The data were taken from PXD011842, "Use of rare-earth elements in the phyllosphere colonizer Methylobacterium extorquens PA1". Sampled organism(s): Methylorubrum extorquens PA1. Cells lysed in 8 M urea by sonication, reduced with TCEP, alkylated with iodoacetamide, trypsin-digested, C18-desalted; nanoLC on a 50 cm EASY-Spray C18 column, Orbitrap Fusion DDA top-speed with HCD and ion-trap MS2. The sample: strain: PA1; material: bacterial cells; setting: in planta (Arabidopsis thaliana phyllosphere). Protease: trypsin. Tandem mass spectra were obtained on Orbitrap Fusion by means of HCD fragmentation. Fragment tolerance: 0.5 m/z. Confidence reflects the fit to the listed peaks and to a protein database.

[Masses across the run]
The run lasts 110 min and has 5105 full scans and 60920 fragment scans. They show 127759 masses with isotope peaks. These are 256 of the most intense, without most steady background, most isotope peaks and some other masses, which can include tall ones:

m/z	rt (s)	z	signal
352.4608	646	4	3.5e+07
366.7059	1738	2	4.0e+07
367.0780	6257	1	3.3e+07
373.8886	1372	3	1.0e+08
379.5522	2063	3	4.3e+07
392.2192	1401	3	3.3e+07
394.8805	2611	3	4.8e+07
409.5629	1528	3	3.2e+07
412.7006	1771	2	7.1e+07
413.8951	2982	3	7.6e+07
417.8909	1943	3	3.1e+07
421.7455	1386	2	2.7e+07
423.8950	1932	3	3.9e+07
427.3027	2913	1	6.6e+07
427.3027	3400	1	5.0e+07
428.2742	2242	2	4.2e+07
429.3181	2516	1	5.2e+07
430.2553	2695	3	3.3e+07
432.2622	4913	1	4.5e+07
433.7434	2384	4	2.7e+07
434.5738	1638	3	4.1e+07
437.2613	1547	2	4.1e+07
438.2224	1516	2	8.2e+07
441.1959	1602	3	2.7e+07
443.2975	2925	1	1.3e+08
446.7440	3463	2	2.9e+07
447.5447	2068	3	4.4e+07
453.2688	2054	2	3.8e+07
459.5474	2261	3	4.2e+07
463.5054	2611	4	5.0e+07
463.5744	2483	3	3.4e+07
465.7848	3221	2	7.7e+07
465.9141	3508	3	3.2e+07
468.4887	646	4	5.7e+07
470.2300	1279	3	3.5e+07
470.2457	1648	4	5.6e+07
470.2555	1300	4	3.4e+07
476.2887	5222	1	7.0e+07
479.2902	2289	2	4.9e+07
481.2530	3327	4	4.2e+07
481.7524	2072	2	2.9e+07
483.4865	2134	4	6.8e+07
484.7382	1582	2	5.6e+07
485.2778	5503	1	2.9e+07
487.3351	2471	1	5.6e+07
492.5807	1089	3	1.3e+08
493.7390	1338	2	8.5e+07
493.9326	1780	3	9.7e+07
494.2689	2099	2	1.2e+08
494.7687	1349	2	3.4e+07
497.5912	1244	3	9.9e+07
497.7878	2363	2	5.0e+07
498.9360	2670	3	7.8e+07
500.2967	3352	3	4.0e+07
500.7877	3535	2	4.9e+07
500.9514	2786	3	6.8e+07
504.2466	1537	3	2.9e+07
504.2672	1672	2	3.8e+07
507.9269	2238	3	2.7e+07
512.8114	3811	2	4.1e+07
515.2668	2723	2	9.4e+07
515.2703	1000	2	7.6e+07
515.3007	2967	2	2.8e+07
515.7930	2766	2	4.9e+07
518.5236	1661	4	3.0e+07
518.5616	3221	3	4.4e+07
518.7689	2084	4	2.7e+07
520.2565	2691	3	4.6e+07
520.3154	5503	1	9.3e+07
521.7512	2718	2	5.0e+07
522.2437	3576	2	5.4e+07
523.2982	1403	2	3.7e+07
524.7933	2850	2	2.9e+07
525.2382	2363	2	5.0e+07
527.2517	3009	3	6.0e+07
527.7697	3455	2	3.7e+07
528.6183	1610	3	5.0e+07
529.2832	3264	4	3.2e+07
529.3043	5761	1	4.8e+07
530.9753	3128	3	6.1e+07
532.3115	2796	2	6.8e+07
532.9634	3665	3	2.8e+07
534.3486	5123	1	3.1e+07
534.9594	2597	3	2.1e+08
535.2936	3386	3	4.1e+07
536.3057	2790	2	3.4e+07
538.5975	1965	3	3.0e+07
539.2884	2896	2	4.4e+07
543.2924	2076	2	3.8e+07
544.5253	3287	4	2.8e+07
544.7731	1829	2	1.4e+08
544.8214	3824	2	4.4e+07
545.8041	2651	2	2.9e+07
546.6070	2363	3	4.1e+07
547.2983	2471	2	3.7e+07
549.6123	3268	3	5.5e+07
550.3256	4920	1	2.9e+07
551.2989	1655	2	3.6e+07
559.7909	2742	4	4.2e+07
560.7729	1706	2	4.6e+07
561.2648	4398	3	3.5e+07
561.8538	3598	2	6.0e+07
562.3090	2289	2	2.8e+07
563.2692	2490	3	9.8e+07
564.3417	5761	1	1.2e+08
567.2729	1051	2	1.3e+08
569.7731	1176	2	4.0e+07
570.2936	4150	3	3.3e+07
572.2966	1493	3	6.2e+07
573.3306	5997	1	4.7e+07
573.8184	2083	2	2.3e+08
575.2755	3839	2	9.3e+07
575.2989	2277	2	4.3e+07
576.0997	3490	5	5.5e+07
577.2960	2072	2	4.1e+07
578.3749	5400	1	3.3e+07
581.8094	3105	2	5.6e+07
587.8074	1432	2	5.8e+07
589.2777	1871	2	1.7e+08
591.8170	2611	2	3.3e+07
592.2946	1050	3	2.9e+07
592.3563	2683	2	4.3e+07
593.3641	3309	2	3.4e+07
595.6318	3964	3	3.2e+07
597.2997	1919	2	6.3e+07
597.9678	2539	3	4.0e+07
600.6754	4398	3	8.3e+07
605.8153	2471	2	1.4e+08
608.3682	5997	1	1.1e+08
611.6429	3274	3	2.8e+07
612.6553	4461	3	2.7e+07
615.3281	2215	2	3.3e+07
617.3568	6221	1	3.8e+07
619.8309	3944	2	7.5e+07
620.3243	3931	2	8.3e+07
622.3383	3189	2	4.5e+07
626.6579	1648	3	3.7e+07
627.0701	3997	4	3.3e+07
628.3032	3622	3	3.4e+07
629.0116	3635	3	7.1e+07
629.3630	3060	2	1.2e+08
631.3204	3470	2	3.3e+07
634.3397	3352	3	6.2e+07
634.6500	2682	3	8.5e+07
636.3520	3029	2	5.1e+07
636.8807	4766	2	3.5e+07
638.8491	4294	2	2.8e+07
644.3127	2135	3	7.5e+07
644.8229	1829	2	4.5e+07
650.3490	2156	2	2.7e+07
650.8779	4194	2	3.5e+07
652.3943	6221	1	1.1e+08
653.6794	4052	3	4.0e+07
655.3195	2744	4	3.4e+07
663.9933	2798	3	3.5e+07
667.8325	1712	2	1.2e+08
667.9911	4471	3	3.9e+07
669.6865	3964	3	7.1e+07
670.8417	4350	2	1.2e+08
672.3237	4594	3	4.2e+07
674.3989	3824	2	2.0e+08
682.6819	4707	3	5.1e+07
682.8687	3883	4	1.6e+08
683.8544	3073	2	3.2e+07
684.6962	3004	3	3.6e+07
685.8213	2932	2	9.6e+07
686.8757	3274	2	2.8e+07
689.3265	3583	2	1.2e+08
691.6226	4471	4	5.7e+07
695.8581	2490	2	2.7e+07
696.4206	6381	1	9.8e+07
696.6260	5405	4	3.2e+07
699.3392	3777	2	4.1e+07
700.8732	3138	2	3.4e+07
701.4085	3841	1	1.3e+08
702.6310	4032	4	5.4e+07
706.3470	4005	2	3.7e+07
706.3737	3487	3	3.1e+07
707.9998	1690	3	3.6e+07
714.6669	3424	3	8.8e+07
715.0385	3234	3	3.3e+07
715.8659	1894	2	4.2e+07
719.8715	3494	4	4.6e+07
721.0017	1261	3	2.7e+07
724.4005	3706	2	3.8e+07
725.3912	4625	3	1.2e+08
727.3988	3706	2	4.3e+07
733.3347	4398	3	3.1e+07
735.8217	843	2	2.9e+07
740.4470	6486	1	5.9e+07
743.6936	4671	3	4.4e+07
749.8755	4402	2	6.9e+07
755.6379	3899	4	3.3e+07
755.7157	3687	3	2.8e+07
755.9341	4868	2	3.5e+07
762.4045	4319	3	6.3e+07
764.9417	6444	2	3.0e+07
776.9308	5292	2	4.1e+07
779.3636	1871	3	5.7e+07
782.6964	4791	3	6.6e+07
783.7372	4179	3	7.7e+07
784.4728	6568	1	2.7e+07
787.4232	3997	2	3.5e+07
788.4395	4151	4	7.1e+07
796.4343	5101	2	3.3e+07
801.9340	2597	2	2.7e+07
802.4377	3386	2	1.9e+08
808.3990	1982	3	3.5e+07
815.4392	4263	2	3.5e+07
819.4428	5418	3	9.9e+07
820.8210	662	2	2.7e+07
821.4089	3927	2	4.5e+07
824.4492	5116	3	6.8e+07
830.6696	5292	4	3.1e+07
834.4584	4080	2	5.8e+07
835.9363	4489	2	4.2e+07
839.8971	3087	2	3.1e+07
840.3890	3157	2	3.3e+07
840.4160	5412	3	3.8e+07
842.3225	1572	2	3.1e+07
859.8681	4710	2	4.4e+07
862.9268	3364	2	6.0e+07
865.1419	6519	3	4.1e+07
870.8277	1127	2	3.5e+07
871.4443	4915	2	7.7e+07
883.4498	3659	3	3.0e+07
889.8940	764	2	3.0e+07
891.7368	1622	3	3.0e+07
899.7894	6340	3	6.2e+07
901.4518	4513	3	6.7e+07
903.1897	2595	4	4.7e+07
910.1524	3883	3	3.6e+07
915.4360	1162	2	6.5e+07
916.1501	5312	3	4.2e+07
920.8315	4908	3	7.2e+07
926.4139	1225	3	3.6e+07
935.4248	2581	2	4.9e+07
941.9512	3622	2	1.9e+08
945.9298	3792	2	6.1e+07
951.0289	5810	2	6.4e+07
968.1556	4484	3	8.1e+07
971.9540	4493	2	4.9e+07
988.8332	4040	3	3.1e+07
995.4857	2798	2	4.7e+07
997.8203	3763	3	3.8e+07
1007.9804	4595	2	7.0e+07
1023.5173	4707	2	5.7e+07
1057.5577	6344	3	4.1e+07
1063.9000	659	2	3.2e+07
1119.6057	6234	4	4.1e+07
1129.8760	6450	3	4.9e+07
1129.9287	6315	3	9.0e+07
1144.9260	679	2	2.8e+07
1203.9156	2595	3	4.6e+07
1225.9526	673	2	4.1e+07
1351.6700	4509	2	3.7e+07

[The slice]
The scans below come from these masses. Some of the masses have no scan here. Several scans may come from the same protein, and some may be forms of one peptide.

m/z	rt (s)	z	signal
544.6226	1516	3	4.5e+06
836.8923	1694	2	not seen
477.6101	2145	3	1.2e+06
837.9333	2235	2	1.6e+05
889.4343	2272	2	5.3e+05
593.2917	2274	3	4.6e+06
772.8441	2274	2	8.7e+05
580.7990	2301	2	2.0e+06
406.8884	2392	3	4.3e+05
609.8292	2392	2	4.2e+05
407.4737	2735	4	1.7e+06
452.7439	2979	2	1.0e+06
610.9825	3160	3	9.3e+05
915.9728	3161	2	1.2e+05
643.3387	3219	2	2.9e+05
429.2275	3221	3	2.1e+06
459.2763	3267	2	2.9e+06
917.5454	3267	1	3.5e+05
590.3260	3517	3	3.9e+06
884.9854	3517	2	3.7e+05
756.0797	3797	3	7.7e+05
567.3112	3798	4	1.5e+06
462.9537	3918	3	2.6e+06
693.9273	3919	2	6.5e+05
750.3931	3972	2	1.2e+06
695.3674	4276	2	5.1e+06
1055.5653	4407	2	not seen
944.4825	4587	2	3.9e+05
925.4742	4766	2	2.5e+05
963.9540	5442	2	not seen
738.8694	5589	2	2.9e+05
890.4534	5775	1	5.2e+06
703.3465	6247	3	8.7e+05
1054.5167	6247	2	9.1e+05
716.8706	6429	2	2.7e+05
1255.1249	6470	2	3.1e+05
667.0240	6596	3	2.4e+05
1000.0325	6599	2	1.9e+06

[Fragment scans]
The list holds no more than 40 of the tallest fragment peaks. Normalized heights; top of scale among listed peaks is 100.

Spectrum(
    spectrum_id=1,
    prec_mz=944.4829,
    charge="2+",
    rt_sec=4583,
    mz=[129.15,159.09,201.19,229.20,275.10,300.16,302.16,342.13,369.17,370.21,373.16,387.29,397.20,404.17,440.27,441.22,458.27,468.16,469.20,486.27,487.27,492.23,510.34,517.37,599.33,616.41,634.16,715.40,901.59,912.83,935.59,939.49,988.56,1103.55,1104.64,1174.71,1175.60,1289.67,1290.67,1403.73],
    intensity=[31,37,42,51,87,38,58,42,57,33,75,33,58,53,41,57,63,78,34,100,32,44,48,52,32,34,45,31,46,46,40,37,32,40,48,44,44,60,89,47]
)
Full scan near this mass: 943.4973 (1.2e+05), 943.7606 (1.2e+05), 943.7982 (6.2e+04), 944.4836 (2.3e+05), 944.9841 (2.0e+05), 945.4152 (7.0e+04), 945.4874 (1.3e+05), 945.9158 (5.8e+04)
Match: ASVDLIDADSGEVVLEAGK
Confidence: 99%
Source protein: DNA-directed RNA polymerase subunit beta (rpoB, A9W8N8, Methylorubrum extorquens)
Peak identities:
mz,ion
486.27,b5
275.10,y3
373.16,b4
1289.67,y13
404.17,y4
517.37,y5
901.59,y9
1174.71,y12
1103.55,y11
935.59,precursor-H2O²⁺
159.09,b2
616.41,y6
487.27,b5+i
599.33,b6
988.56,y10
715.40,y7
129.15,y1-H2O

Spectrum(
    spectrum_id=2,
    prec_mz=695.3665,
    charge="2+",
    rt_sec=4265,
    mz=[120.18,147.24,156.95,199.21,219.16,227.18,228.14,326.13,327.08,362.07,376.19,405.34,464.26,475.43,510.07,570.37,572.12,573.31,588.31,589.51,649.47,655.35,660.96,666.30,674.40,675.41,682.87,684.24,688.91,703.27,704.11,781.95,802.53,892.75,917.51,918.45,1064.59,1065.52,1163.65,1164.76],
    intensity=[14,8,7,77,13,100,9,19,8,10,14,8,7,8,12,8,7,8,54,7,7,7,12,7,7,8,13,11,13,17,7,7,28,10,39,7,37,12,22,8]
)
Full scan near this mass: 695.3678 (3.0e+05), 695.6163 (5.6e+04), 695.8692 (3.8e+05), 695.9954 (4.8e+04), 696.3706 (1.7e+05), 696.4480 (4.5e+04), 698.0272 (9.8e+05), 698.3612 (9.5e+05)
Match: LIVFDVDPDTGAK
Confidence: 99%
Source protein: DNA-directed RNA polymerase subunit beta (rpoB, A9W8N8, Methylorubrum extorquens)
Peak identities:
mz,ion
227.18,b2
199.21,a2
588.31,y6 or b5
917.51,y9
1064.59,y10
802.53,b7 or y8
1163.65,y11
326.13,b3
703.27,y7
120.18,immonium F
376.19,y4
1065.52,y10+i
570.37,b5-H2O
1164.76,y11+i
147.24,y1
573.31,y11-H2O²⁺
704.11,y7+i
918.45,y9+i

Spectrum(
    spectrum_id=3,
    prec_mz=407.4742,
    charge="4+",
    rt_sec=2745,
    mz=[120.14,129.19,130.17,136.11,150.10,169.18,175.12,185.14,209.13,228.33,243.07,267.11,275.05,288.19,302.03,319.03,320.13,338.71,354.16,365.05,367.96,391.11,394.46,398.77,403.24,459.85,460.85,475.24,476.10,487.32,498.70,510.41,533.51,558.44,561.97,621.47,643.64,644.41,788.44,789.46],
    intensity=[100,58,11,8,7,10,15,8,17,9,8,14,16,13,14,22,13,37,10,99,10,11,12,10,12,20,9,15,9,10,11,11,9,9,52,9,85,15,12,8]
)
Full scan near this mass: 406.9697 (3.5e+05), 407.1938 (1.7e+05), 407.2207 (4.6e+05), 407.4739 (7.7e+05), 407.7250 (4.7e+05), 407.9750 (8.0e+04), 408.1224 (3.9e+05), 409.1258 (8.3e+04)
Match: VNKYGFIETPFRR
Confidence: 99%
Source protein: DNA-directed RNA polymerase subunit beta (rpoB, A9W8N8, Methylorubrum extorquens)
Peak identities:
mz,ion
120.14,immonium F
643.64,y10²⁺
561.97,y9²⁺
338.71,y5²⁺
459.85,y7²⁺
175.12,y1
288.19,y4²⁺
487.32,b4-H2O
533.51,y8²⁺
136.11,immonium Y

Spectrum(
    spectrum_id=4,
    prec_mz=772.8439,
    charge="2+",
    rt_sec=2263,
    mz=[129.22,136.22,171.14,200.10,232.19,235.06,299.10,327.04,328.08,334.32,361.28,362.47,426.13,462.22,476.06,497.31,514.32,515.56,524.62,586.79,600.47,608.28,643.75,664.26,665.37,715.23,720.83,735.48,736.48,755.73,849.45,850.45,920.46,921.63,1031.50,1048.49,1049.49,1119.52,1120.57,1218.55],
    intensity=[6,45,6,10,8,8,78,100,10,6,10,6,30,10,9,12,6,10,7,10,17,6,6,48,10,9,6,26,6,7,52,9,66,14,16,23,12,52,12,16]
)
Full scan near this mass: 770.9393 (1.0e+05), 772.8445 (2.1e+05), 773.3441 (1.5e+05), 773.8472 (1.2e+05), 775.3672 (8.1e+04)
Match: YYVAQANAGMDEGR
Confidence: 99%
Source protein: DNA-directed RNA polymerase subunit beta (rpoB, A9W8N8, Methylorubrum extorquens)
Peak identities:
mz,ion
327.04,b2
299.10,a2
920.46,y9
849.45,y8
1119.52,y11
664.26,y6
426.13,b3
735.48,y7
1048.49,y10
1031.50,y10-NH3
1218.55,y12
921.63,y9+i
497.31,b4
1120.57,y11+i
1049.49,y10+i
665.37,y6+i
361.28,y3
850.45,y8+i
476.06,y4
232.19,y2
524.62,y10²⁺
608.28,b5-NH3
736.48,y7+i

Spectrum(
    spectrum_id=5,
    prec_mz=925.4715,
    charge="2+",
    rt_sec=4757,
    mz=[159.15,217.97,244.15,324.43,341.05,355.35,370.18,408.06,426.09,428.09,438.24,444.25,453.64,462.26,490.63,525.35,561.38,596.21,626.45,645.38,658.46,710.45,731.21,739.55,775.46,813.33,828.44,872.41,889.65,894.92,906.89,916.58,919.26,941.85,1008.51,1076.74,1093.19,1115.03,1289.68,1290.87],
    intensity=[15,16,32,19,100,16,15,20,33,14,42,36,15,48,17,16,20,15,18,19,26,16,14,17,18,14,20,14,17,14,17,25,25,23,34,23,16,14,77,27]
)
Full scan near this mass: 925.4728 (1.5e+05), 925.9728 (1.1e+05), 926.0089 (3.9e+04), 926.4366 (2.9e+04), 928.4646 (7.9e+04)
Match: no peptide assigned

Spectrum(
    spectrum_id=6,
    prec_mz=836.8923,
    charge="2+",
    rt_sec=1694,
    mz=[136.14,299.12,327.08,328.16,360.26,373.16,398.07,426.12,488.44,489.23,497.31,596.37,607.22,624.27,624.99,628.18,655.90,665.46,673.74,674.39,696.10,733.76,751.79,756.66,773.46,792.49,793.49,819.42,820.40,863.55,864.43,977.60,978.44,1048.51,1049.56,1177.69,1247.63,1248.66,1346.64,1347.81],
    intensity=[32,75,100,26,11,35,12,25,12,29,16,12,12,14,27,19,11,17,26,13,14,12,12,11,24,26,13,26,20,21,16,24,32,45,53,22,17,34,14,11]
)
Compared with scan 4, the neutral mass is about 128.10 Da heavier. Shared peaks include scan 4's b2, b3 and b4. Shifted by that mass: scan 4's y2 to 360.26 (y3 here), y3 to 489.23 (y4 here), y6 to 792.49 (y7 here), y7 to 863.55 (y8 here), y8 to 977.60 (y9 here).
Match: YYVAQANAGMDEGRK
Confidence: 99%
Source protein: DNA-directed RNA polymerase subunit beta (rpoB, A9W8N8, Methylorubrum extorquens)
Peak identities:
mz,ion
327.08,b2
299.12,a2
1048.51,y10
489.23,y4
673.74,y13²⁺
792.49,y7
426.12,b3
977.60,y9
863.55,y8
1247.63,y12
497.31,b4
624.27,y12²⁺
1346.64,y13
793.49,y7+i
607.22,b5-H2O
398.07,a3
1347.81,y13+i
360.26,y3

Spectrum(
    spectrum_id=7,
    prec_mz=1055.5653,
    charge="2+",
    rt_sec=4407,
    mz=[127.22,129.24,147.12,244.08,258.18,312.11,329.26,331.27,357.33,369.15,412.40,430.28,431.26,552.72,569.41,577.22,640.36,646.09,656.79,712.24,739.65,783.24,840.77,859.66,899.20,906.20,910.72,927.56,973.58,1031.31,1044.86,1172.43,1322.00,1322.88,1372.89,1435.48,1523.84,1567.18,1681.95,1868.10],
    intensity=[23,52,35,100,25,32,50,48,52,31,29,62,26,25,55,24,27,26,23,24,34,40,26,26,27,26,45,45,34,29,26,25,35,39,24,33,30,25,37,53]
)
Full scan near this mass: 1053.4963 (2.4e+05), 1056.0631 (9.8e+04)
Match: AGEVIVVAPDRVDLMDVSPK
Confidence: 99%
Source protein: DNA-directed RNA polymerase subunit beta (rpoB, A9W8N8, Methylorubrum extorquens)
Peak identities:
mz,ion
244.08,y2
430.28,y4
569.41,b6
129.24,b2
357.33,b4
329.26,a4
331.27,y3
147.12,y1
1322.00,b13
739.65,b8
1523.84,y14-H2O
412.40,y4-H2O
640.36,a7
258.18,b3

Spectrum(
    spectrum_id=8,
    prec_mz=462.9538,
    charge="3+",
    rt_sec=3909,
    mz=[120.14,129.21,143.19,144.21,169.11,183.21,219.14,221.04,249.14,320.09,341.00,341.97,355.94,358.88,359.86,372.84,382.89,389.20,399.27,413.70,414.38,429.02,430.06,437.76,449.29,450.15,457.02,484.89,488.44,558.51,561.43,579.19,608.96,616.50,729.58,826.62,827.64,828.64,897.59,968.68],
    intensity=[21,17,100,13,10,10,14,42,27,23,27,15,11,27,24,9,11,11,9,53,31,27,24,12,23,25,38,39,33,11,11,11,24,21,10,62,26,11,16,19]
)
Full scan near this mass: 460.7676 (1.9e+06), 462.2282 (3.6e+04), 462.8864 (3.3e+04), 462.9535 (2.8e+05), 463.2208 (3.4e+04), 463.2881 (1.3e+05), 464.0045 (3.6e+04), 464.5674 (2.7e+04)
Match: GITFAAPLKVTLR
Confidence: 99%
Source protein: DNA-directed RNA polymerase subunit beta (rpoB, A9W8N8, Methylorubrum extorquens)
Peak identities:
mz,ion
143.19,a2
826.62,y7
413.70,y7²⁺
484.89,y9²⁺
457.02,precursor-H2O³⁺
488.44,y4
827.64,y7+i
608.96,y11²⁺
449.29,y8²⁺
616.50,y5
120.14,immonium F
968.68,y9
897.59,y8
389.20,y3
558.51,y10²⁺
561.43,b6
729.58,y6
372.84,y10³⁺

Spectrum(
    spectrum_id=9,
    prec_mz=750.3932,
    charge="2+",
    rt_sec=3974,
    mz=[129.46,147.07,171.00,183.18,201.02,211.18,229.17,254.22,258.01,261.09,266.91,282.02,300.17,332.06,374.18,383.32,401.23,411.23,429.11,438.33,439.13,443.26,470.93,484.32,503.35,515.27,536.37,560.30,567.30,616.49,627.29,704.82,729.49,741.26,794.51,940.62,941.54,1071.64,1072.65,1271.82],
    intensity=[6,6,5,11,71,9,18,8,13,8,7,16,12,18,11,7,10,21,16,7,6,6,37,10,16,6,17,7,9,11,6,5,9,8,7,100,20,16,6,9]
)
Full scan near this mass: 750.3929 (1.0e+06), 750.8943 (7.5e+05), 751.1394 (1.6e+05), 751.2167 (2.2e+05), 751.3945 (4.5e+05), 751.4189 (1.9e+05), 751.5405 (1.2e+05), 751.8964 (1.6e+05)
Match: EVAEMPNLIEVQK
Confidence: 99%
Source protein: DNA-directed RNA polymerase subunit beta (rpoB, A9W8N8, Methylorubrum extorquens)
Peak identities:
mz,ion
940.62,y8
201.02,a2
470.93,y8²⁺
411.23,b4-H2O
941.54,y8+i
229.17,b2
536.37,y9²⁺
429.11,b4
503.35,y4
1071.64,y9
300.17,b3
374.18,y3
616.49,y5
401.23,a4
211.18,b2-H2O
1271.82,y11
729.49,y6
560.30,b5
1072.65,y9+i
627.29,y11-H2O²⁺
147.07,y1

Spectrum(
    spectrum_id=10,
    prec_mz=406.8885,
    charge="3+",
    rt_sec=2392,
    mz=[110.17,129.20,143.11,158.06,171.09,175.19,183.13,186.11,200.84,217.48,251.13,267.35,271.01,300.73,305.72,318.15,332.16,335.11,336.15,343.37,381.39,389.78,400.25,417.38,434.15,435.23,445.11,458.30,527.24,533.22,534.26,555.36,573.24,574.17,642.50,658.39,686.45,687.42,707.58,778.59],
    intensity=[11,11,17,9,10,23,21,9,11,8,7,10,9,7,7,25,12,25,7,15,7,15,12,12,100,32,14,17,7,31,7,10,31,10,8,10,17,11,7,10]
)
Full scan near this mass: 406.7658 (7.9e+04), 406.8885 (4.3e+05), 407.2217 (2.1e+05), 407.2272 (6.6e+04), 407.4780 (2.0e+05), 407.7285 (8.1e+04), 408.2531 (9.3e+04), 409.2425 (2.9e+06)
Match: KLTDDLVVC[Carbamidomethyl]R
Confidence: 99%
Source protein: DNA-directed RNA polymerase subunit beta (rpoB, A9W8N8, Methylorubrum extorquens)
Peak identities:
mz,ion
434.15,y3
435.23,y3+i
533.22,y4
573.24,b5
335.11,y2
318.15,y2-NH3
175.19,y1
686.45,b6
458.30,b4
343.37,b3
267.35,y4²⁺
574.17,b5+i
158.06,y1-NH3
217.48,y3²⁺
381.39,y6²⁺
534.26,y4+i

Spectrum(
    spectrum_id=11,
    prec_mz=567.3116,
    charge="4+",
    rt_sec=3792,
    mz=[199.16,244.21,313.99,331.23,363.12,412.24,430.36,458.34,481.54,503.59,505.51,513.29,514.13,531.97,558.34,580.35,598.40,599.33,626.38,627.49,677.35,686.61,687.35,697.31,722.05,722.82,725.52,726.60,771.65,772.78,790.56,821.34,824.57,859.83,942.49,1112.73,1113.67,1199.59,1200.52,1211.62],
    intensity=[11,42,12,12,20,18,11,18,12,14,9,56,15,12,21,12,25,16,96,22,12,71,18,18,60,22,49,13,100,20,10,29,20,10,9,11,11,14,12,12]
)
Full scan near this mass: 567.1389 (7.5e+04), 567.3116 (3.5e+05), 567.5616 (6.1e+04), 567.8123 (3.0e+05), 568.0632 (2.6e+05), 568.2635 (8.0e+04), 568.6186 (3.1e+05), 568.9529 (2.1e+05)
Compared with scan 7, the neutral mass is about 156.10 Da heavier. Recurring here: scan 7's y2, y3 and y4. Moved by the same mass: scan 7's b4 to 513.29 (b5 here), b6 to 725.52 (b7 here).
Match: RAGEVIVVAPDRVDLMDVSPK
Confidence: 90%
Source protein: DNA-directed RNA polymerase subunit beta (rpoB, A9W8N8, Methylorubrum extorquens)
Peak identities:
mz,ion
771.65,y14²⁺
626.38,b6
686.61,y12²⁺
722.05,y13²⁺
513.29,b5
725.52,b7
244.21,y2
821.34,y15²⁺
598.40,a6
627.49,b6+i
824.57,b8
458.34,y12³⁺
514.13,b5+i
726.60,b7+i
331.23,y3
677.35,y12-H2O²⁺
580.35,y10²⁺
313.99,b6²⁺
430.36,y4

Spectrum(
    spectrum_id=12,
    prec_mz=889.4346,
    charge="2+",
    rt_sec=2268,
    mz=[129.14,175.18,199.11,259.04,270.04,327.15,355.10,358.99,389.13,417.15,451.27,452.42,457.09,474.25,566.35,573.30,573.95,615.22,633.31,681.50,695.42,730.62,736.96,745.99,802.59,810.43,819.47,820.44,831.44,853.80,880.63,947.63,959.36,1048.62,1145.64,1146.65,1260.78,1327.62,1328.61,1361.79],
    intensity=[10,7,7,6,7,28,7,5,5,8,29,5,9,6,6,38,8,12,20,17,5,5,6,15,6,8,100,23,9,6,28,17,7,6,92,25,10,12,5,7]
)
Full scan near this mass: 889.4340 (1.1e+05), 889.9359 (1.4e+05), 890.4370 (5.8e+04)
Match: ASEETDPTKPGVDIYR
Confidence: 99%
Source protein: DNA-directed RNA polymerase subunit beta (rpoB, A9W8N8, Methylorubrum extorquens)
Peak identities:
mz,ion
819.47,y7
1145.64,y10
573.30,y10²⁺
451.27,y3
880.63,precursor-H2O²⁺
1146.65,y10+i
820.44,y7+i
633.31,b6
681.50,y12²⁺
947.63,y8
745.99,y13²⁺
1327.62,b13
615.22,b6-H2O
1260.78,y11
831.44,b8
417.15,b4
810.43,y14²⁺
1361.79,y12
959.36,b9
270.04,b3-H2O
175.18,y1
853.80,y15²⁺
1048.62,y9
474.25,y8²⁺
566.35,y4
736.96,y13-H2O²⁺
452.42,y3+i
389.13,a4
1328.61,b13+i

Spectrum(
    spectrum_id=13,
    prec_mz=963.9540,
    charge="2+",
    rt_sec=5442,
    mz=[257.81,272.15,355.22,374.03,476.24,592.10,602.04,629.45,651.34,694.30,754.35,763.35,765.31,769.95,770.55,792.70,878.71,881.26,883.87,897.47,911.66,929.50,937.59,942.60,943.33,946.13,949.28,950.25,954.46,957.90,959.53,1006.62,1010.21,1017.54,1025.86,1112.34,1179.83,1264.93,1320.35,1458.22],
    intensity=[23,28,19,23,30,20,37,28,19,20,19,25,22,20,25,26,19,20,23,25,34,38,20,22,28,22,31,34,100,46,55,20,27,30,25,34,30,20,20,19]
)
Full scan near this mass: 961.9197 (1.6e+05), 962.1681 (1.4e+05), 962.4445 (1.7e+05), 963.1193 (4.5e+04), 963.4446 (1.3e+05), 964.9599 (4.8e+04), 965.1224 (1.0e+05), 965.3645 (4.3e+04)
Match: DGVVTDEVAYLSAMEEAK
Confidence: 90%
Source protein: DNA-directed RNA polymerase subunit beta (rpoB, A9W8N8, Methylorubrum extorquens)
Peak identities:
mz,ion
954.46,precursor-H2O²⁺
1112.34,y10
476.24,y4
272.15,b3
897.47,y17-H2O²⁺
765.31,y7
769.95,y14-H2O²⁺

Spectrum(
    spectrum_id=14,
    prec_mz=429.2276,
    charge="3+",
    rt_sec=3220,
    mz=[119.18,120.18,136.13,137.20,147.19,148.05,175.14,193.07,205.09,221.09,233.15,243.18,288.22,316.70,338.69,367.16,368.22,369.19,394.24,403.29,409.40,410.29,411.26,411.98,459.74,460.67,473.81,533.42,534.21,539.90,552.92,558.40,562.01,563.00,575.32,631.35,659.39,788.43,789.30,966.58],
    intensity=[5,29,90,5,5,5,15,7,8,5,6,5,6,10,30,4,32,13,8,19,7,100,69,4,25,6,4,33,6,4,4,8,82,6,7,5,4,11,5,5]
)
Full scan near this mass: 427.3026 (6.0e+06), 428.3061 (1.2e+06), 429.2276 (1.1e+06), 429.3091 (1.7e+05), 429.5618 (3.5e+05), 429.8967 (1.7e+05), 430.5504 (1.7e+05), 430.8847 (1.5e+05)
Against scan 3, the neutral mass is about 341.21 Da lighter. Shared peaks include scan 3's y1, y4²⁺, y5²⁺, y7²⁺, y8²⁺ and y9²⁺.
Match: YGFIETPFRR
Confidence: 99%
Source protein: DNA-directed RNA polymerase subunit beta (rpoB, A9W8N8, Methylorubrum extorquens)
Peak identities:
mz,ion
136.13,immonium Y
562.01,y9²⁺
533.42,y8²⁺
368.22,b3
338.69,y5²⁺
120.18,immonium F
459.74,y7²⁺
403.29,y6²⁺
175.14,y1
788.43,y6-NH3
558.40,y4-NH3
394.24,y6-H2O²⁺
575.32,y4
193.07,a2
288.22,y4²⁺
221.09,b2
789.30,y6-NH3+i
659.39,y5-NH3
552.92,y9-H2O²⁺

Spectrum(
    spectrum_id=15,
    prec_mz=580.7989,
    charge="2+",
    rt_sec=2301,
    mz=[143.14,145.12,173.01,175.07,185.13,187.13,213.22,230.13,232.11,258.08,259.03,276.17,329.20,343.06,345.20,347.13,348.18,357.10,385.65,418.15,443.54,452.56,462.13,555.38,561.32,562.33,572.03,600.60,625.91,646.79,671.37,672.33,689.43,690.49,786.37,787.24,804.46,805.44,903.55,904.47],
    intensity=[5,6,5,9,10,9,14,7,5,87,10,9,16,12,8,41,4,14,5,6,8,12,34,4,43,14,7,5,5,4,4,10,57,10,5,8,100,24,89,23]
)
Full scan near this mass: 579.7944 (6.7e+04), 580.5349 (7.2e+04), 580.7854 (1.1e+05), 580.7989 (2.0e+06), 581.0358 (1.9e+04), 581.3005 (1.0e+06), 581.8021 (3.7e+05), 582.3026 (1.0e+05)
Match: SGIVDQVDATR
Confidence: 99%
Source protein: DNA-directed RNA polymerase subunit beta (rpoB, A9W8N8, Methylorubrum extorquens)
Peak identities:
mz,ion
804.46,y7
903.55,y8
258.08,b3
689.43,y6
561.32,y5
347.13,y3
462.13,y4
805.44,y7+i
904.47,y8+i
329.20,a4 or y3-H2O
562.33,y5+i
357.10,b4
452.56,y8²⁺
672.33,y6-NH3
690.49,y6+i
276.17,y2
175.07,y1
345.20,y6²⁺
787.24,y7-NH3
230.13,a3
145.12,b2

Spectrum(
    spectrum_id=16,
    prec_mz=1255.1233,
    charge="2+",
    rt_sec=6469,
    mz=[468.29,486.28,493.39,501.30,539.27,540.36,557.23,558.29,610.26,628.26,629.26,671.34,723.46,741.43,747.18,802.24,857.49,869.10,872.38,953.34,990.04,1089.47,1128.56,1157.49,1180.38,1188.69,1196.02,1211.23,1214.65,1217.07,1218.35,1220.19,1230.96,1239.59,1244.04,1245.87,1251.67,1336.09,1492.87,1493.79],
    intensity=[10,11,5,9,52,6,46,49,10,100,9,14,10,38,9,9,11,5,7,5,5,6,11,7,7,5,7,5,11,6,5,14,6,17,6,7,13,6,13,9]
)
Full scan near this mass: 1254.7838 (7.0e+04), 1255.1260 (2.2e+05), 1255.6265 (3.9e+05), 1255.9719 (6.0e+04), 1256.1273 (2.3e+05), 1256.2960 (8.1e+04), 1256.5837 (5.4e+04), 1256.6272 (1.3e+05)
Match: none found

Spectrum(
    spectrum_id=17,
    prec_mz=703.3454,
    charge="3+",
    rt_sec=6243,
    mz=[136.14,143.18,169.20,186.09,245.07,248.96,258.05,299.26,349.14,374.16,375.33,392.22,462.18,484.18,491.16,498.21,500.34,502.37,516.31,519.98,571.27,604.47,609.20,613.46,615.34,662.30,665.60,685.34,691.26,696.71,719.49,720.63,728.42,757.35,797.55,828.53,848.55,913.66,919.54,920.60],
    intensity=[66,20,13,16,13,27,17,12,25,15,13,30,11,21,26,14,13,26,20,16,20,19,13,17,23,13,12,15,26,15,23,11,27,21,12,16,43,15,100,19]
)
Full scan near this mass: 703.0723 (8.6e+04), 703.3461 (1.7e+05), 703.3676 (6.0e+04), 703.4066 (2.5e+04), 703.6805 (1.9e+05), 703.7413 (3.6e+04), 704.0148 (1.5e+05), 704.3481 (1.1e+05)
Match: AADEDLIGQYIAEDLVNMK
Confidence: 99%
Source protein: DNA-directed RNA polymerase subunit beta (rpoB, A9W8N8, Methylorubrum extorquens)
Peak identities:
mz,ion
919.54,y8
136.14,immonium Y
848.55,y7
392.22,y3
728.42,b7
502.37,b5
691.26,y12²⁺
719.49,y6
615.34,b6
484.18,b5-H2O
143.18,b2
920.60,y8+i
604.47,y5
258.05,b3
662.30,y11²⁺
720.63,y6+i

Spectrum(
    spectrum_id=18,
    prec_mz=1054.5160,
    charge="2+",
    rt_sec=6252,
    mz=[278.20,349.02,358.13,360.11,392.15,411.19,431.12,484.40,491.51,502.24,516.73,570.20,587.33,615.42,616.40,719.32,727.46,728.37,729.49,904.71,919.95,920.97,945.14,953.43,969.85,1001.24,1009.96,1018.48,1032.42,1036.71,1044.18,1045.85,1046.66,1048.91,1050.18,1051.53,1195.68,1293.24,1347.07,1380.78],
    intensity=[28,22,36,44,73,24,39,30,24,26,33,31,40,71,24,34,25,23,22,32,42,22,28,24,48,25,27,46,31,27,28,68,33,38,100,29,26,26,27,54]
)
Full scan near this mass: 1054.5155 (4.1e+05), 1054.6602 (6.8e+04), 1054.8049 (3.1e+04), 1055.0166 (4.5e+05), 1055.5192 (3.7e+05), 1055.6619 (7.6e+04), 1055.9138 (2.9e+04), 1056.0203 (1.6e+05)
Same neutral mass as scan 17, at another charge and at about the same time. Shared peaks include scan 17's b5, b6, y3 and y6.
Match: AADEDLIGQYIAEDLVNMK
Confidence: 99%
Source protein: DNA-directed RNA polymerase subunit beta (rpoB, A9W8N8, Methylorubrum extorquens)
Peak identities:
mz,ion
392.15,y3
615.42,b6
1045.85,precursor-H2O²⁺
1380.78,y12
587.33,a6 or y5-NH3
719.32,y6
516.73,y9²⁺
1032.42,y9
484.40,b5-H2O
278.20,y2
1195.68,y10
502.24,b5
491.51,y4
616.40,b6+i

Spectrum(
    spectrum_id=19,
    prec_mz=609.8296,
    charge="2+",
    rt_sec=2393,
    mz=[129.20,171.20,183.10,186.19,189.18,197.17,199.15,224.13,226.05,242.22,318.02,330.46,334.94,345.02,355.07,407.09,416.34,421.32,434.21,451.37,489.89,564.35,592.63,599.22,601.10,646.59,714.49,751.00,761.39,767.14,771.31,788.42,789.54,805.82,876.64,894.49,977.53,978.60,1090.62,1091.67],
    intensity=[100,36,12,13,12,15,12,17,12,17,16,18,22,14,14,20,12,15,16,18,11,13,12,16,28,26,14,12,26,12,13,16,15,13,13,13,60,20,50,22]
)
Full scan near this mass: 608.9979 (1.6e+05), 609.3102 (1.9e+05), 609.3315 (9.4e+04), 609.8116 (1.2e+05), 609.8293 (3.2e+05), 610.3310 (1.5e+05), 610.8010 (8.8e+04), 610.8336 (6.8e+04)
Match: KLTDDLVVC[Carbamidomethyl]R
Confidence: 99%
Source protein: DNA-directed RNA polymerase subunit beta (rpoB, A9W8N8, Methylorubrum extorquens)
Peak identities:
mz,ion
977.53,y8
1090.62,y9
601.10,precursor-H2O²⁺
761.39,y6
1091.67,y9+i
978.60,y8+i
242.22,b2
224.13,b2-H2O
434.21,y3

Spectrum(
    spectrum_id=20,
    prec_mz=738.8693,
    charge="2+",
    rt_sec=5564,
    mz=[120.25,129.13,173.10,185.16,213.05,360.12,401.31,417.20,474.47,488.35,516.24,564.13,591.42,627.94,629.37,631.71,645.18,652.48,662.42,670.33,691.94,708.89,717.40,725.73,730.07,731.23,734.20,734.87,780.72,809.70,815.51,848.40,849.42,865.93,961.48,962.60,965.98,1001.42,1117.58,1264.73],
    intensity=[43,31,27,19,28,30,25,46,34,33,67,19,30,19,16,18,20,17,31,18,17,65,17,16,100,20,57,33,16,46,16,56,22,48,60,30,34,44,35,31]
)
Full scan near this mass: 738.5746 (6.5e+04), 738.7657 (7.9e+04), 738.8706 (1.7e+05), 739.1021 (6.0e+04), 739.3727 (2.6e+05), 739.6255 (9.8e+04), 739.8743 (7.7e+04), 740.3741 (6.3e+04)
Match: DPFGVIWAMNQAK
Confidence: 99%
Source protein: Glyoxalase (BK022_10035, A0A1S1P643, Methylorubrum extorquens)
Peak identities:
mz,ion
730.07,precursor-H2O²⁺
516.24,b5
961.48,y8
848.40,y7
417.20,b4
120.25,immonium F
1117.58,y10
1264.73,y11
662.42,y6
129.13,y1-H2O
360.12,b3
962.60,y8+i
591.42,y5
213.05,b2
849.42,y7+i
185.16,a2
629.37,b6
815.51,b7

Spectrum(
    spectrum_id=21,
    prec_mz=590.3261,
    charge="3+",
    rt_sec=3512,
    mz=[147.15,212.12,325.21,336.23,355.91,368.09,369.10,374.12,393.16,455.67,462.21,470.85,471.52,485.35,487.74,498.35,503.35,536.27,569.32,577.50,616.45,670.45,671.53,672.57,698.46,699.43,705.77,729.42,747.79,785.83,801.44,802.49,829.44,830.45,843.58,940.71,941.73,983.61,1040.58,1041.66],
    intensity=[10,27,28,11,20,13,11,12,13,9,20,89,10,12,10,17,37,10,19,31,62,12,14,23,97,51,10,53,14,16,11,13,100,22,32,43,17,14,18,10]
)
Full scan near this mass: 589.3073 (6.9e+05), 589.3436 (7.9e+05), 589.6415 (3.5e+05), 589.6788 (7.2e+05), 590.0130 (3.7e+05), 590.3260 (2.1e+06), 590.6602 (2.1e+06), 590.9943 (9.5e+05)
Compared with scan 9, this peptide measures about 269.18 Da heavier. Recurring here: scan 9's y1, y4, y5, y6, y8, y8²⁺ and y9²⁺. Shifted by that mass: scan 9's b2 to 498.35 (b4 here), b3 to 569.32 (b5 here), b5 to 829.44 (b7 here).
Match: IREVAEMPNLIEVQK
Confidence: 99%
Source protein: DNA-directed RNA polymerase subunit beta (rpoB, A9W8N8, Methylorubrum extorquens)
Peak identities:
mz,ion
829.44,b7
698.46,b6 or b12²⁺
470.85,y8²⁺
616.45,y5
729.42,y6
940.71,y8
503.35,y4
843.58,y7
577.50,b10²⁺
830.45,b7+i
569.32,b5
1040.58,b9
498.35,b4
941.73,y8+i
747.79,b13²⁺
670.45,a6
485.35,y4-H2O
147.15,y1
536.27,y9²⁺
1041.66,b9+i

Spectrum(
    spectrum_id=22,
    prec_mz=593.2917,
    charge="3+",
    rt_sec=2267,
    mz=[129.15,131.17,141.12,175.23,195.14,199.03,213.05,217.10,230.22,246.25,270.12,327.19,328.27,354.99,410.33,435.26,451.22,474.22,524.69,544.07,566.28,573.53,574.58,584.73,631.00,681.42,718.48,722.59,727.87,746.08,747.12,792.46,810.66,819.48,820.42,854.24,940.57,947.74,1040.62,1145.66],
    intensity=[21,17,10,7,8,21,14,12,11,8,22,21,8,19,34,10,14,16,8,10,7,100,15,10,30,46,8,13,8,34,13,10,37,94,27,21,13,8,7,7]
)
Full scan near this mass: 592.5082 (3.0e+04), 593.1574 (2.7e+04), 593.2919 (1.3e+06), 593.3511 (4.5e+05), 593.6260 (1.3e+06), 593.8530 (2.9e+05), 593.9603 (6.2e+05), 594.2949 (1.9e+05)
Same neutral mass as scan 12, in a different charge state and at about the same time. Recurring here: scan 12's y8, y8²⁺, y10, y10²⁺, y12²⁺, y13²⁺, y14²⁺ and y15²⁺.
Match: ASEETDPTKPGVDIYR
Confidence: 99%
Source protein: DNA-directed RNA polymerase subunit beta (rpoB, A9W8N8, Methylorubrum extorquens)
Peak identities:
mz,ion
573.53,y10²⁺
819.48,y7
681.42,y12²⁺
810.66,y14²⁺
746.08,y13²⁺
410.33,y7²⁺
631.00,y11²⁺
820.42,y7+i
270.12,b3-H2O
854.24,y15²⁺
131.17,a2
474.22,y8²⁺
451.22,y3
722.59,y6
141.12,b2-H2O
947.74,y8
524.69,y9²⁺
175.23,y1
566.28,y4
1145.66,y10

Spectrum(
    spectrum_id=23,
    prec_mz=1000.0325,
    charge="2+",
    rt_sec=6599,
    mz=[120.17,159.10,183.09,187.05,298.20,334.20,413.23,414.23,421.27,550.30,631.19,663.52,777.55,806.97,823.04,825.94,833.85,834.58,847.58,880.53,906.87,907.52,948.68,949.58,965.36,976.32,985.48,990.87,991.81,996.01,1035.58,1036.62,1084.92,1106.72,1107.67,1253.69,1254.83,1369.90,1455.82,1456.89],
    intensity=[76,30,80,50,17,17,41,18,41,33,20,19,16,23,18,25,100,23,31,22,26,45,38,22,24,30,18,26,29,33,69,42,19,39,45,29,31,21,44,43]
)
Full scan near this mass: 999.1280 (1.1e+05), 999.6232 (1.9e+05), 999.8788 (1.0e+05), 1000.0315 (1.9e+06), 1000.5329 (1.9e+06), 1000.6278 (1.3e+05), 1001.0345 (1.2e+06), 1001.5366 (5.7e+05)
Match: SVFPISDFASTALLEFVR
Confidence: 99%
Source protein: DNA-directed RNA polymerase subunit beta (rpoB, A9W8N8, Methylorubrum extorquens)
Peak identities:
mz,ion
833.85,y15²⁺
120.17,immonium F
1035.58,y9
187.05,b2
1455.82,y13
1456.89,y13+i
1036.62,y9+i
413.23,b4-H2O
421.27,y3
1106.72,y10
948.68,y8
550.30,y4
847.58,y7
159.10,a2
1253.69,y11
906.87,y16²⁺
990.87,precursor-H2O²⁺
949.58,y8+i
631.19,b6
663.52,y5
334.20,b3

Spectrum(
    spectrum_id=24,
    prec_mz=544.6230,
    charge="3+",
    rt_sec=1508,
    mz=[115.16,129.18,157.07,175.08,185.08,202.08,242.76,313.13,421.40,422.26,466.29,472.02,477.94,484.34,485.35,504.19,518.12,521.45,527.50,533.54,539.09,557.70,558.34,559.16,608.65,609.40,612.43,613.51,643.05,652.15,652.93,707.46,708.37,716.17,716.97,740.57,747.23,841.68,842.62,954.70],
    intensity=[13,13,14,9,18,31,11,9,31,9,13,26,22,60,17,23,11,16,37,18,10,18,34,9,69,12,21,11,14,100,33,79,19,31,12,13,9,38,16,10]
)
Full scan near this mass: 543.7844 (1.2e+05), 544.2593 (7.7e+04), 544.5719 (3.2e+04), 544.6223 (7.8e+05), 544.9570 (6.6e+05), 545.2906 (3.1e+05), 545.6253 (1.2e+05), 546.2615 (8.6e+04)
Match: SNQSTC[Carbamidomethyl]ITQKPLVR
Confidence: 99%
Source protein: DNA-directed RNA polymerase subunit beta (rpoB, A9W8N8, Methylorubrum extorquens)
Peak identities:
mz,ion
652.15,y11²⁺
608.65,y10²⁺
484.34,y4
841.68,y7
421.40,y7²⁺
716.17,y12²⁺
202.08,b2
477.94,y8²⁺ or y12³⁺
612.43,y5
557.70,y9²⁺
185.08,b2-NH3
485.35,y4+i
842.62,y7+i
643.05,y11-H2O²⁺
740.57,y6
466.29,y4-H2O
518.12,b5
242.76,y4²⁺
613.51,y5+i
954.70,y8
313.13,b3-NH3
175.08,y1

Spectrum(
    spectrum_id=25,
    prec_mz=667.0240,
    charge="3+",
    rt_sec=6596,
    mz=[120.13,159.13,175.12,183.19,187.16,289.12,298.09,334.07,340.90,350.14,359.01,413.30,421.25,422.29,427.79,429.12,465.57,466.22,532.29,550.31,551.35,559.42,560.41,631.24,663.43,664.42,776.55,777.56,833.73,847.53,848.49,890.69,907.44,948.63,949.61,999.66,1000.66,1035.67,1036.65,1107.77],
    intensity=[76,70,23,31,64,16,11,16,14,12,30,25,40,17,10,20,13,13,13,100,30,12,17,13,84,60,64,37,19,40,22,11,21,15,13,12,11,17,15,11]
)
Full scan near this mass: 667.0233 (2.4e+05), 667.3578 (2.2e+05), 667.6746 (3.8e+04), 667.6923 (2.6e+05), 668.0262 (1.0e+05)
The same neutral mass as scan 23, at another charge and at about the same time. The peaks in common include that scan's b6, y3, y4, y5, y7, y8, y9 and y15²⁺.
Match: SVFPISDFASTALLEFVR
Confidence: 99%
Source protein: DNA-directed RNA polymerase subunit beta (rpoB, A9W8N8, Methylorubrum extorquens)
Peak identities:
mz,ion
550.31,y4
663.43,y5
120.13,immonium F
159.13,a2
776.55,y6
187.16,b2
421.25,y3
847.53,y7
777.56,y6+i
551.35,y4+i
413.30,b4-H2O
175.12,y1
848.49,y7+i
907.44,y16²⁺
833.73,y15²⁺
1035.67,y9
334.07,b3
948.63,y8
532.29,y4-H2O
631.24,b6

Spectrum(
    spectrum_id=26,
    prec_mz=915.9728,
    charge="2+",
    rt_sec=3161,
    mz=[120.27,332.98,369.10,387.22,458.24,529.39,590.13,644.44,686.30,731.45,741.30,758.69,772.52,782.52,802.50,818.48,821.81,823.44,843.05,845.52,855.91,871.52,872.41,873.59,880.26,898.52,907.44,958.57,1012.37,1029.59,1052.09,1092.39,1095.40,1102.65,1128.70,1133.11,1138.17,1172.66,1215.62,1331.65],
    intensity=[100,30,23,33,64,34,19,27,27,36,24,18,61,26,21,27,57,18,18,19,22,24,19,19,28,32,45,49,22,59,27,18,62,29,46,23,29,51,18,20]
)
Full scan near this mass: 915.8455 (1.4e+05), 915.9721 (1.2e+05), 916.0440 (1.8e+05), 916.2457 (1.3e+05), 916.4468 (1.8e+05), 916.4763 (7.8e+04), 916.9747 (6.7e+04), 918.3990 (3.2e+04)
Match: NAFGAEIVASVPADEKGR
Confidence: 99%
Source protein: Glyoxalase (BK022_10035, A0A1S1P643, Methylorubrum extorquens)
Peak identities:
mz,ion
120.27,immonium F
772.52,y7
1029.59,y10
958.57,y9
1128.70,y11
907.44,precursor-H2O²⁺
686.30,b7-NH3
871.52,y8
802.50,b8
845.52,a9
823.44,y16²⁺

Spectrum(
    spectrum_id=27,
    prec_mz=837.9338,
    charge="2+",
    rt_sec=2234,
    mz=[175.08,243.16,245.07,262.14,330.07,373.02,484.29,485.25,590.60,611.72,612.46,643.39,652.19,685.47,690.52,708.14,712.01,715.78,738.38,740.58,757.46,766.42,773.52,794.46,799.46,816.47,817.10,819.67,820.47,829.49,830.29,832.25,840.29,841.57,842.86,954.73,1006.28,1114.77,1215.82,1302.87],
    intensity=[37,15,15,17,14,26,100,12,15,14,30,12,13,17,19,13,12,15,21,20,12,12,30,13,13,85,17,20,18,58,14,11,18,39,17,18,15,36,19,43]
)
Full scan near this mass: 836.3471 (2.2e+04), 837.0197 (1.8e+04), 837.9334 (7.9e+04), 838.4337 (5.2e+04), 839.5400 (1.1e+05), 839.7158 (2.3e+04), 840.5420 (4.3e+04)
Relative to scan 24, the neutral mass is about 43.01 Da heavier. Shared peaks include that scan's y1, y4, y5, y6, y7, y8 and y11²⁺. Moved by the same mass: that scan's b2 to 245.07.
Match: [Carbamyl]-SNQSTC[Carbamidomethyl]ITQKPLVR
Confidence: 70%
Source protein: DNA-directed RNA polymerase subunit beta (rpoB, A9W8N8, Methylorubrum extorquens), if the peptide is right
Peak identities:
mz,ion
484.29,y4
816.47,b7-H2O
1302.87,y11
841.57,y7
175.08,y1
1114.77,y9
612.46,y5
373.02,b3
740.58,y6
1215.82,y10
954.73,y8
245.07,b2
652.19,y11²⁺
485.25,y4+i

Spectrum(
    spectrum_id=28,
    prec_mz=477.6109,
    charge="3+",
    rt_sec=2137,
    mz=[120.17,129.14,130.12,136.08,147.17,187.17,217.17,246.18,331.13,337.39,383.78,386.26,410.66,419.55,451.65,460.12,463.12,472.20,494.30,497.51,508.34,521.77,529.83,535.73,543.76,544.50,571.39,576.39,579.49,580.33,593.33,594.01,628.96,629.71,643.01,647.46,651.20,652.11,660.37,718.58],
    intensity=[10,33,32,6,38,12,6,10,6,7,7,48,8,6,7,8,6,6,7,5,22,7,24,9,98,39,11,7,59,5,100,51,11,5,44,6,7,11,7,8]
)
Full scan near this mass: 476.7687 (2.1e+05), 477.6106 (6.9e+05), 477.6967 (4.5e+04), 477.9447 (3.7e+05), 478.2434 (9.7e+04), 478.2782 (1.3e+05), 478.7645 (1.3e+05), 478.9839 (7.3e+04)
Match: TLRREDMLAVVK
Confidence: 99%
Source protein: DNA-directed RNA polymerase subunit beta (rpoB, A9W8N8, Methylorubrum extorquens)
Peak identities:
mz,ion
593.33,b10²⁺
543.76,b9²⁺
386.26,b6²⁺
643.01,b11²⁺
147.17,y1
129.14,y1-H2O
508.34,b8²⁺
187.17,a2
246.18,y2
660.37,y6

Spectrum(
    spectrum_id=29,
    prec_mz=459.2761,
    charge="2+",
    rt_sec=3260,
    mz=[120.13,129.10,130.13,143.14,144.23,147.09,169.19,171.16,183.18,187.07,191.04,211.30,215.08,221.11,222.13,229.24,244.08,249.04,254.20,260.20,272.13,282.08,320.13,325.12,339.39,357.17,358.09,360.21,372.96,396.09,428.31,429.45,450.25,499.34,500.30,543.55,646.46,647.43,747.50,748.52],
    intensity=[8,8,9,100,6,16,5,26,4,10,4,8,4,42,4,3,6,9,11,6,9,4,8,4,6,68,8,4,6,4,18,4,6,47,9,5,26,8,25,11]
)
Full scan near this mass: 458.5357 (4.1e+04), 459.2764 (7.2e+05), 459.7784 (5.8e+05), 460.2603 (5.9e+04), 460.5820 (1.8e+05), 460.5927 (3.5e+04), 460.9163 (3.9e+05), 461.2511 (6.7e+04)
Compared with scan 8, the neutral mass is about 469.30 Da lighter. Moved by the same mass: scan 8's y5 to 147.09 (y1 here), y6 to 260.20 (y2 here), y7 to 357.17 (y3 here), y8 to 428.31 (y4 here), y9 to 499.34 (y5 here).
Match: GITFAAPLK
Confidence: 99%
Source protein: DNA-directed RNA polymerase subunit beta (rpoB, A9W8N8, Methylorubrum extorquens)
Peak identities:
mz,ion
143.14,a2
357.17,y3
499.34,y5
171.16,b2
646.46,y6
747.50,y7
428.31,y4
147.09,y1
254.20,b3-H2O
748.52,y7+i
272.13,b3
130.13,y1-NH3
500.30,y5+i
129.10,y1-H2O
647.43,y6+i
358.09,y3+i
120.13,immonium F
450.25,precursor-H2O²⁺
260.20,y2
429.45,y4+i

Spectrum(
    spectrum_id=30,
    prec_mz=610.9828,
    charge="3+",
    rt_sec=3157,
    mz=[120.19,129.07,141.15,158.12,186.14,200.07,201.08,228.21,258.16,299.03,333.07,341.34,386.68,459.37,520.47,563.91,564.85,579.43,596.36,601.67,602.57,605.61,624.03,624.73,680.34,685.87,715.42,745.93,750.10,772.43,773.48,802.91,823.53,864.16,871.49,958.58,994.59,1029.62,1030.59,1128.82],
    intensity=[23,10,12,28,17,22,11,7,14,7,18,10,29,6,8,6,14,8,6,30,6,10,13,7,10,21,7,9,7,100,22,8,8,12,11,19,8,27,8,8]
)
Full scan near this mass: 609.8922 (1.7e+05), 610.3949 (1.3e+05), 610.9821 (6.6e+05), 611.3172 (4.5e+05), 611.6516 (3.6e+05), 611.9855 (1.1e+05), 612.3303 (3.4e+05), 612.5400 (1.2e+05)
The same neutral mass as scan 26, at another charge and at about the same time. Recurring here: scan 26's y7, y8, y9, y10 and y16²⁺.
Match: NAFGAEIVASVPADEKGR
Confidence: 90%
Source protein: Glyoxalase (BK022_10035, A0A1S1P643, Methylorubrum extorquens)
Peak identities:
mz,ion
772.43,y7
386.68,y7²⁺
158.12,a2 or y1-NH3
1029.62,y10
120.19,immonium F
773.48,y7+i
685.87,y13²⁺
958.58,y9
333.07,b3
186.14,b2
564.85,y11²⁺
871.49,y8
1030.59,y10+i
823.53,y16²⁺
750.10,y15²⁺

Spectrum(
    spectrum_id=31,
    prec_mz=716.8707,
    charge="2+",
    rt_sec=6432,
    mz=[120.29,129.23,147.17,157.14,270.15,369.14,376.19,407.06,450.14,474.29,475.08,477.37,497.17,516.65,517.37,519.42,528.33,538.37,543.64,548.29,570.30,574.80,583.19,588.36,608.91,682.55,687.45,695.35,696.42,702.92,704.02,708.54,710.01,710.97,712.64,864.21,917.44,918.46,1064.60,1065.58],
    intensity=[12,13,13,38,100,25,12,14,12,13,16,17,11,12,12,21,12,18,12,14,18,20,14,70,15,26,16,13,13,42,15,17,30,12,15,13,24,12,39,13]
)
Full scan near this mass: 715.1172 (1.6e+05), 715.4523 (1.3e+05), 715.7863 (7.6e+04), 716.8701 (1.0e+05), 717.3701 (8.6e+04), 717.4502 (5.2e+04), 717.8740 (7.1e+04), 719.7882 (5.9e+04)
Against scan 2, this peptide measures about 43.01 Da heavier. Shared peaks include that scan's y1, y4, y9 and y10. Moved by the same mass: scan 2's b2 to 270.15, b3 to 369.14.
Match: [Carbamyl]-LIVFDVDPDTGAK
Confidence: 90%
Source protein: DNA-directed RNA polymerase subunit beta (rpoB, A9W8N8, Methylorubrum extorquens)
Peak identities:
mz,ion
270.15,b2
588.36,y6
1064.60,y10
157.14,b1
369.14,b3
917.44,y9
570.30,y6-H2O
1065.58,y10+i
474.29,y5-NH3
147.17,y1
918.46,y9+i
376.19,y4

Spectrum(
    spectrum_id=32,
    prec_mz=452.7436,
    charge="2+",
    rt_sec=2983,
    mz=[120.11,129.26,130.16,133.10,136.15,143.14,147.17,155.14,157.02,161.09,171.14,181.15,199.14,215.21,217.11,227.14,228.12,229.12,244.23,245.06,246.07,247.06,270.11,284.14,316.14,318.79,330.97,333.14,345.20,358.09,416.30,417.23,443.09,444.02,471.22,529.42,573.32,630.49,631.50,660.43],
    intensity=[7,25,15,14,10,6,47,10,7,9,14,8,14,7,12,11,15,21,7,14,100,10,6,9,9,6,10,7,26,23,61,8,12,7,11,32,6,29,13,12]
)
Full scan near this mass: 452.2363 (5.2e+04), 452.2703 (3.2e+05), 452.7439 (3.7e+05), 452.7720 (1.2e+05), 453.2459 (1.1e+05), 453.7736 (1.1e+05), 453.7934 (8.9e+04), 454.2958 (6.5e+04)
Relative to scan 28, the neutral mass is about 526.34 Da lighter. Recurring here: that scan's y1, y2 and y6.
Match: EDMLAVVK
Confidence: 99%
Source protein: DNA-directed RNA polymerase subunit beta (rpoB, A9W8N8, Methylorubrum extorquens)
Peak identities:
mz,ion
246.07,y2
416.30,y4
147.17,y1
529.42,y5
345.20,y3
358.09,b3-H2O
245.06,b2
217.11,a2
660.43,y6
471.22,b4-H2O
227.14,b2-H2O
330.97,y6²⁺
417.23,y4+i

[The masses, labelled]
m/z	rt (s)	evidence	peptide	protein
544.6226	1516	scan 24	SNQSTC[Carbamidomethyl]ITQKPLVR	rpoB
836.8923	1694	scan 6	YYVAQANAGMDEGRK	rpoB
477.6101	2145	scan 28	TLRREDMLAVVK	rpoB
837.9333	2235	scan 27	[Carbamyl]-SNQSTC[Carbamidomethyl]ITQKPLVR (uncertain)	rpoB, if the peptide is right
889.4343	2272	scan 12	ASEETDPTKPGVDIYR	rpoB
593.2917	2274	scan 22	ASEETDPTKPGVDIYR	rpoB
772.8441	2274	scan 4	YYVAQANAGMDEGR	rpoB
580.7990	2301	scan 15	SGIVDQVDATR	rpoB
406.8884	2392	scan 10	KLTDDLVVC[Carbamidomethyl]R	rpoB
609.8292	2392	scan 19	KLTDDLVVC[Carbamidomethyl]R	rpoB
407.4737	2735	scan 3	VNKYGFIETPFRR	rpoB
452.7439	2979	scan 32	EDMLAVVK	rpoB
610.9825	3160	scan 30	NAFGAEIVASVPADEKGR	Glyoxalase (A0A1S1P643)
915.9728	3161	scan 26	NAFGAEIVASVPADEKGR	Glyoxalase (A0A1S1P643)
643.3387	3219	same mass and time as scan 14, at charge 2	YGFIETPFRR	rpoB
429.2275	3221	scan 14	YGFIETPFRR	rpoB
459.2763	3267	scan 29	GITFAAPLK	rpoB
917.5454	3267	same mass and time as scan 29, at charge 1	GITFAAPLK	rpoB
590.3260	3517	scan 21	IREVAEMPNLIEVQK	rpoB
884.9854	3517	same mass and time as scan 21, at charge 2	IREVAEMPNLIEVQK	rpoB
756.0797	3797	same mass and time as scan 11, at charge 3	RAGEVIVVAPDRVDLMDVSPK	rpoB
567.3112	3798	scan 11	RAGEVIVVAPDRVDLMDVSPK	rpoB
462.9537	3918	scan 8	GITFAAPLKVTLR	rpoB
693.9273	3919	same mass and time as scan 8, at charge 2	GITFAAPLKVTLR	rpoB
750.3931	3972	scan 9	EVAEMPNLIEVQK	rpoB
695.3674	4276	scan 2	LIVFDVDPDTGAK	rpoB
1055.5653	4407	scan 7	AGEVIVVAPDRVDLMDVSPK	rpoB
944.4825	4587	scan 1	ASVDLIDADSGEVVLEAGK	rpoB
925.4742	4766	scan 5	no label	-
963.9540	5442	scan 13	DGVVTDEVAYLSAMEEAK	rpoB
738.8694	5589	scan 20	DPFGVIWAMNQAK	Glyoxalase (A0A1S1P643)
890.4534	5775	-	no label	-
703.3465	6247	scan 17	AADEDLIGQYIAEDLVNMK	rpoB
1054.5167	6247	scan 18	AADEDLIGQYIAEDLVNMK	rpoB
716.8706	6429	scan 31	[Carbamyl]-LIVFDVDPDTGAK	rpoB
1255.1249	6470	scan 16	no label	-
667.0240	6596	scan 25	SVFPISDFASTALLEFVR	rpoB
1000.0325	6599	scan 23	SVFPISDFASTALLEFVR	rpoB

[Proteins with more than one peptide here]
- Scans 1, 2, 3, 4, 6, 7, 8, 9, 10, 11, 12, 13, 14, 15, 17, 18, 19, 21, 22, 23, 24, 25, 28, 29, 31 and 32: 21 peptides of DNA-directed RNA polymerase subunit beta (rpoB, A9W8N8, Methylorubrum extorquens). These scans cover residues 18-32, 59-76, 93-118, 257-275, 295-313, 427-438, 589-601, 604-666, 729-739, 744-759 and 766-779 of its 1376 residues. Scan 27 may belong here too.
- Scans 20, 26 and 30: 2 peptides of Glyoxalase (BK022_10035, A0A1S1P643, Methylorubrum extorquens). These scans cover residues 35-52 and 125-137 of its 140 residues.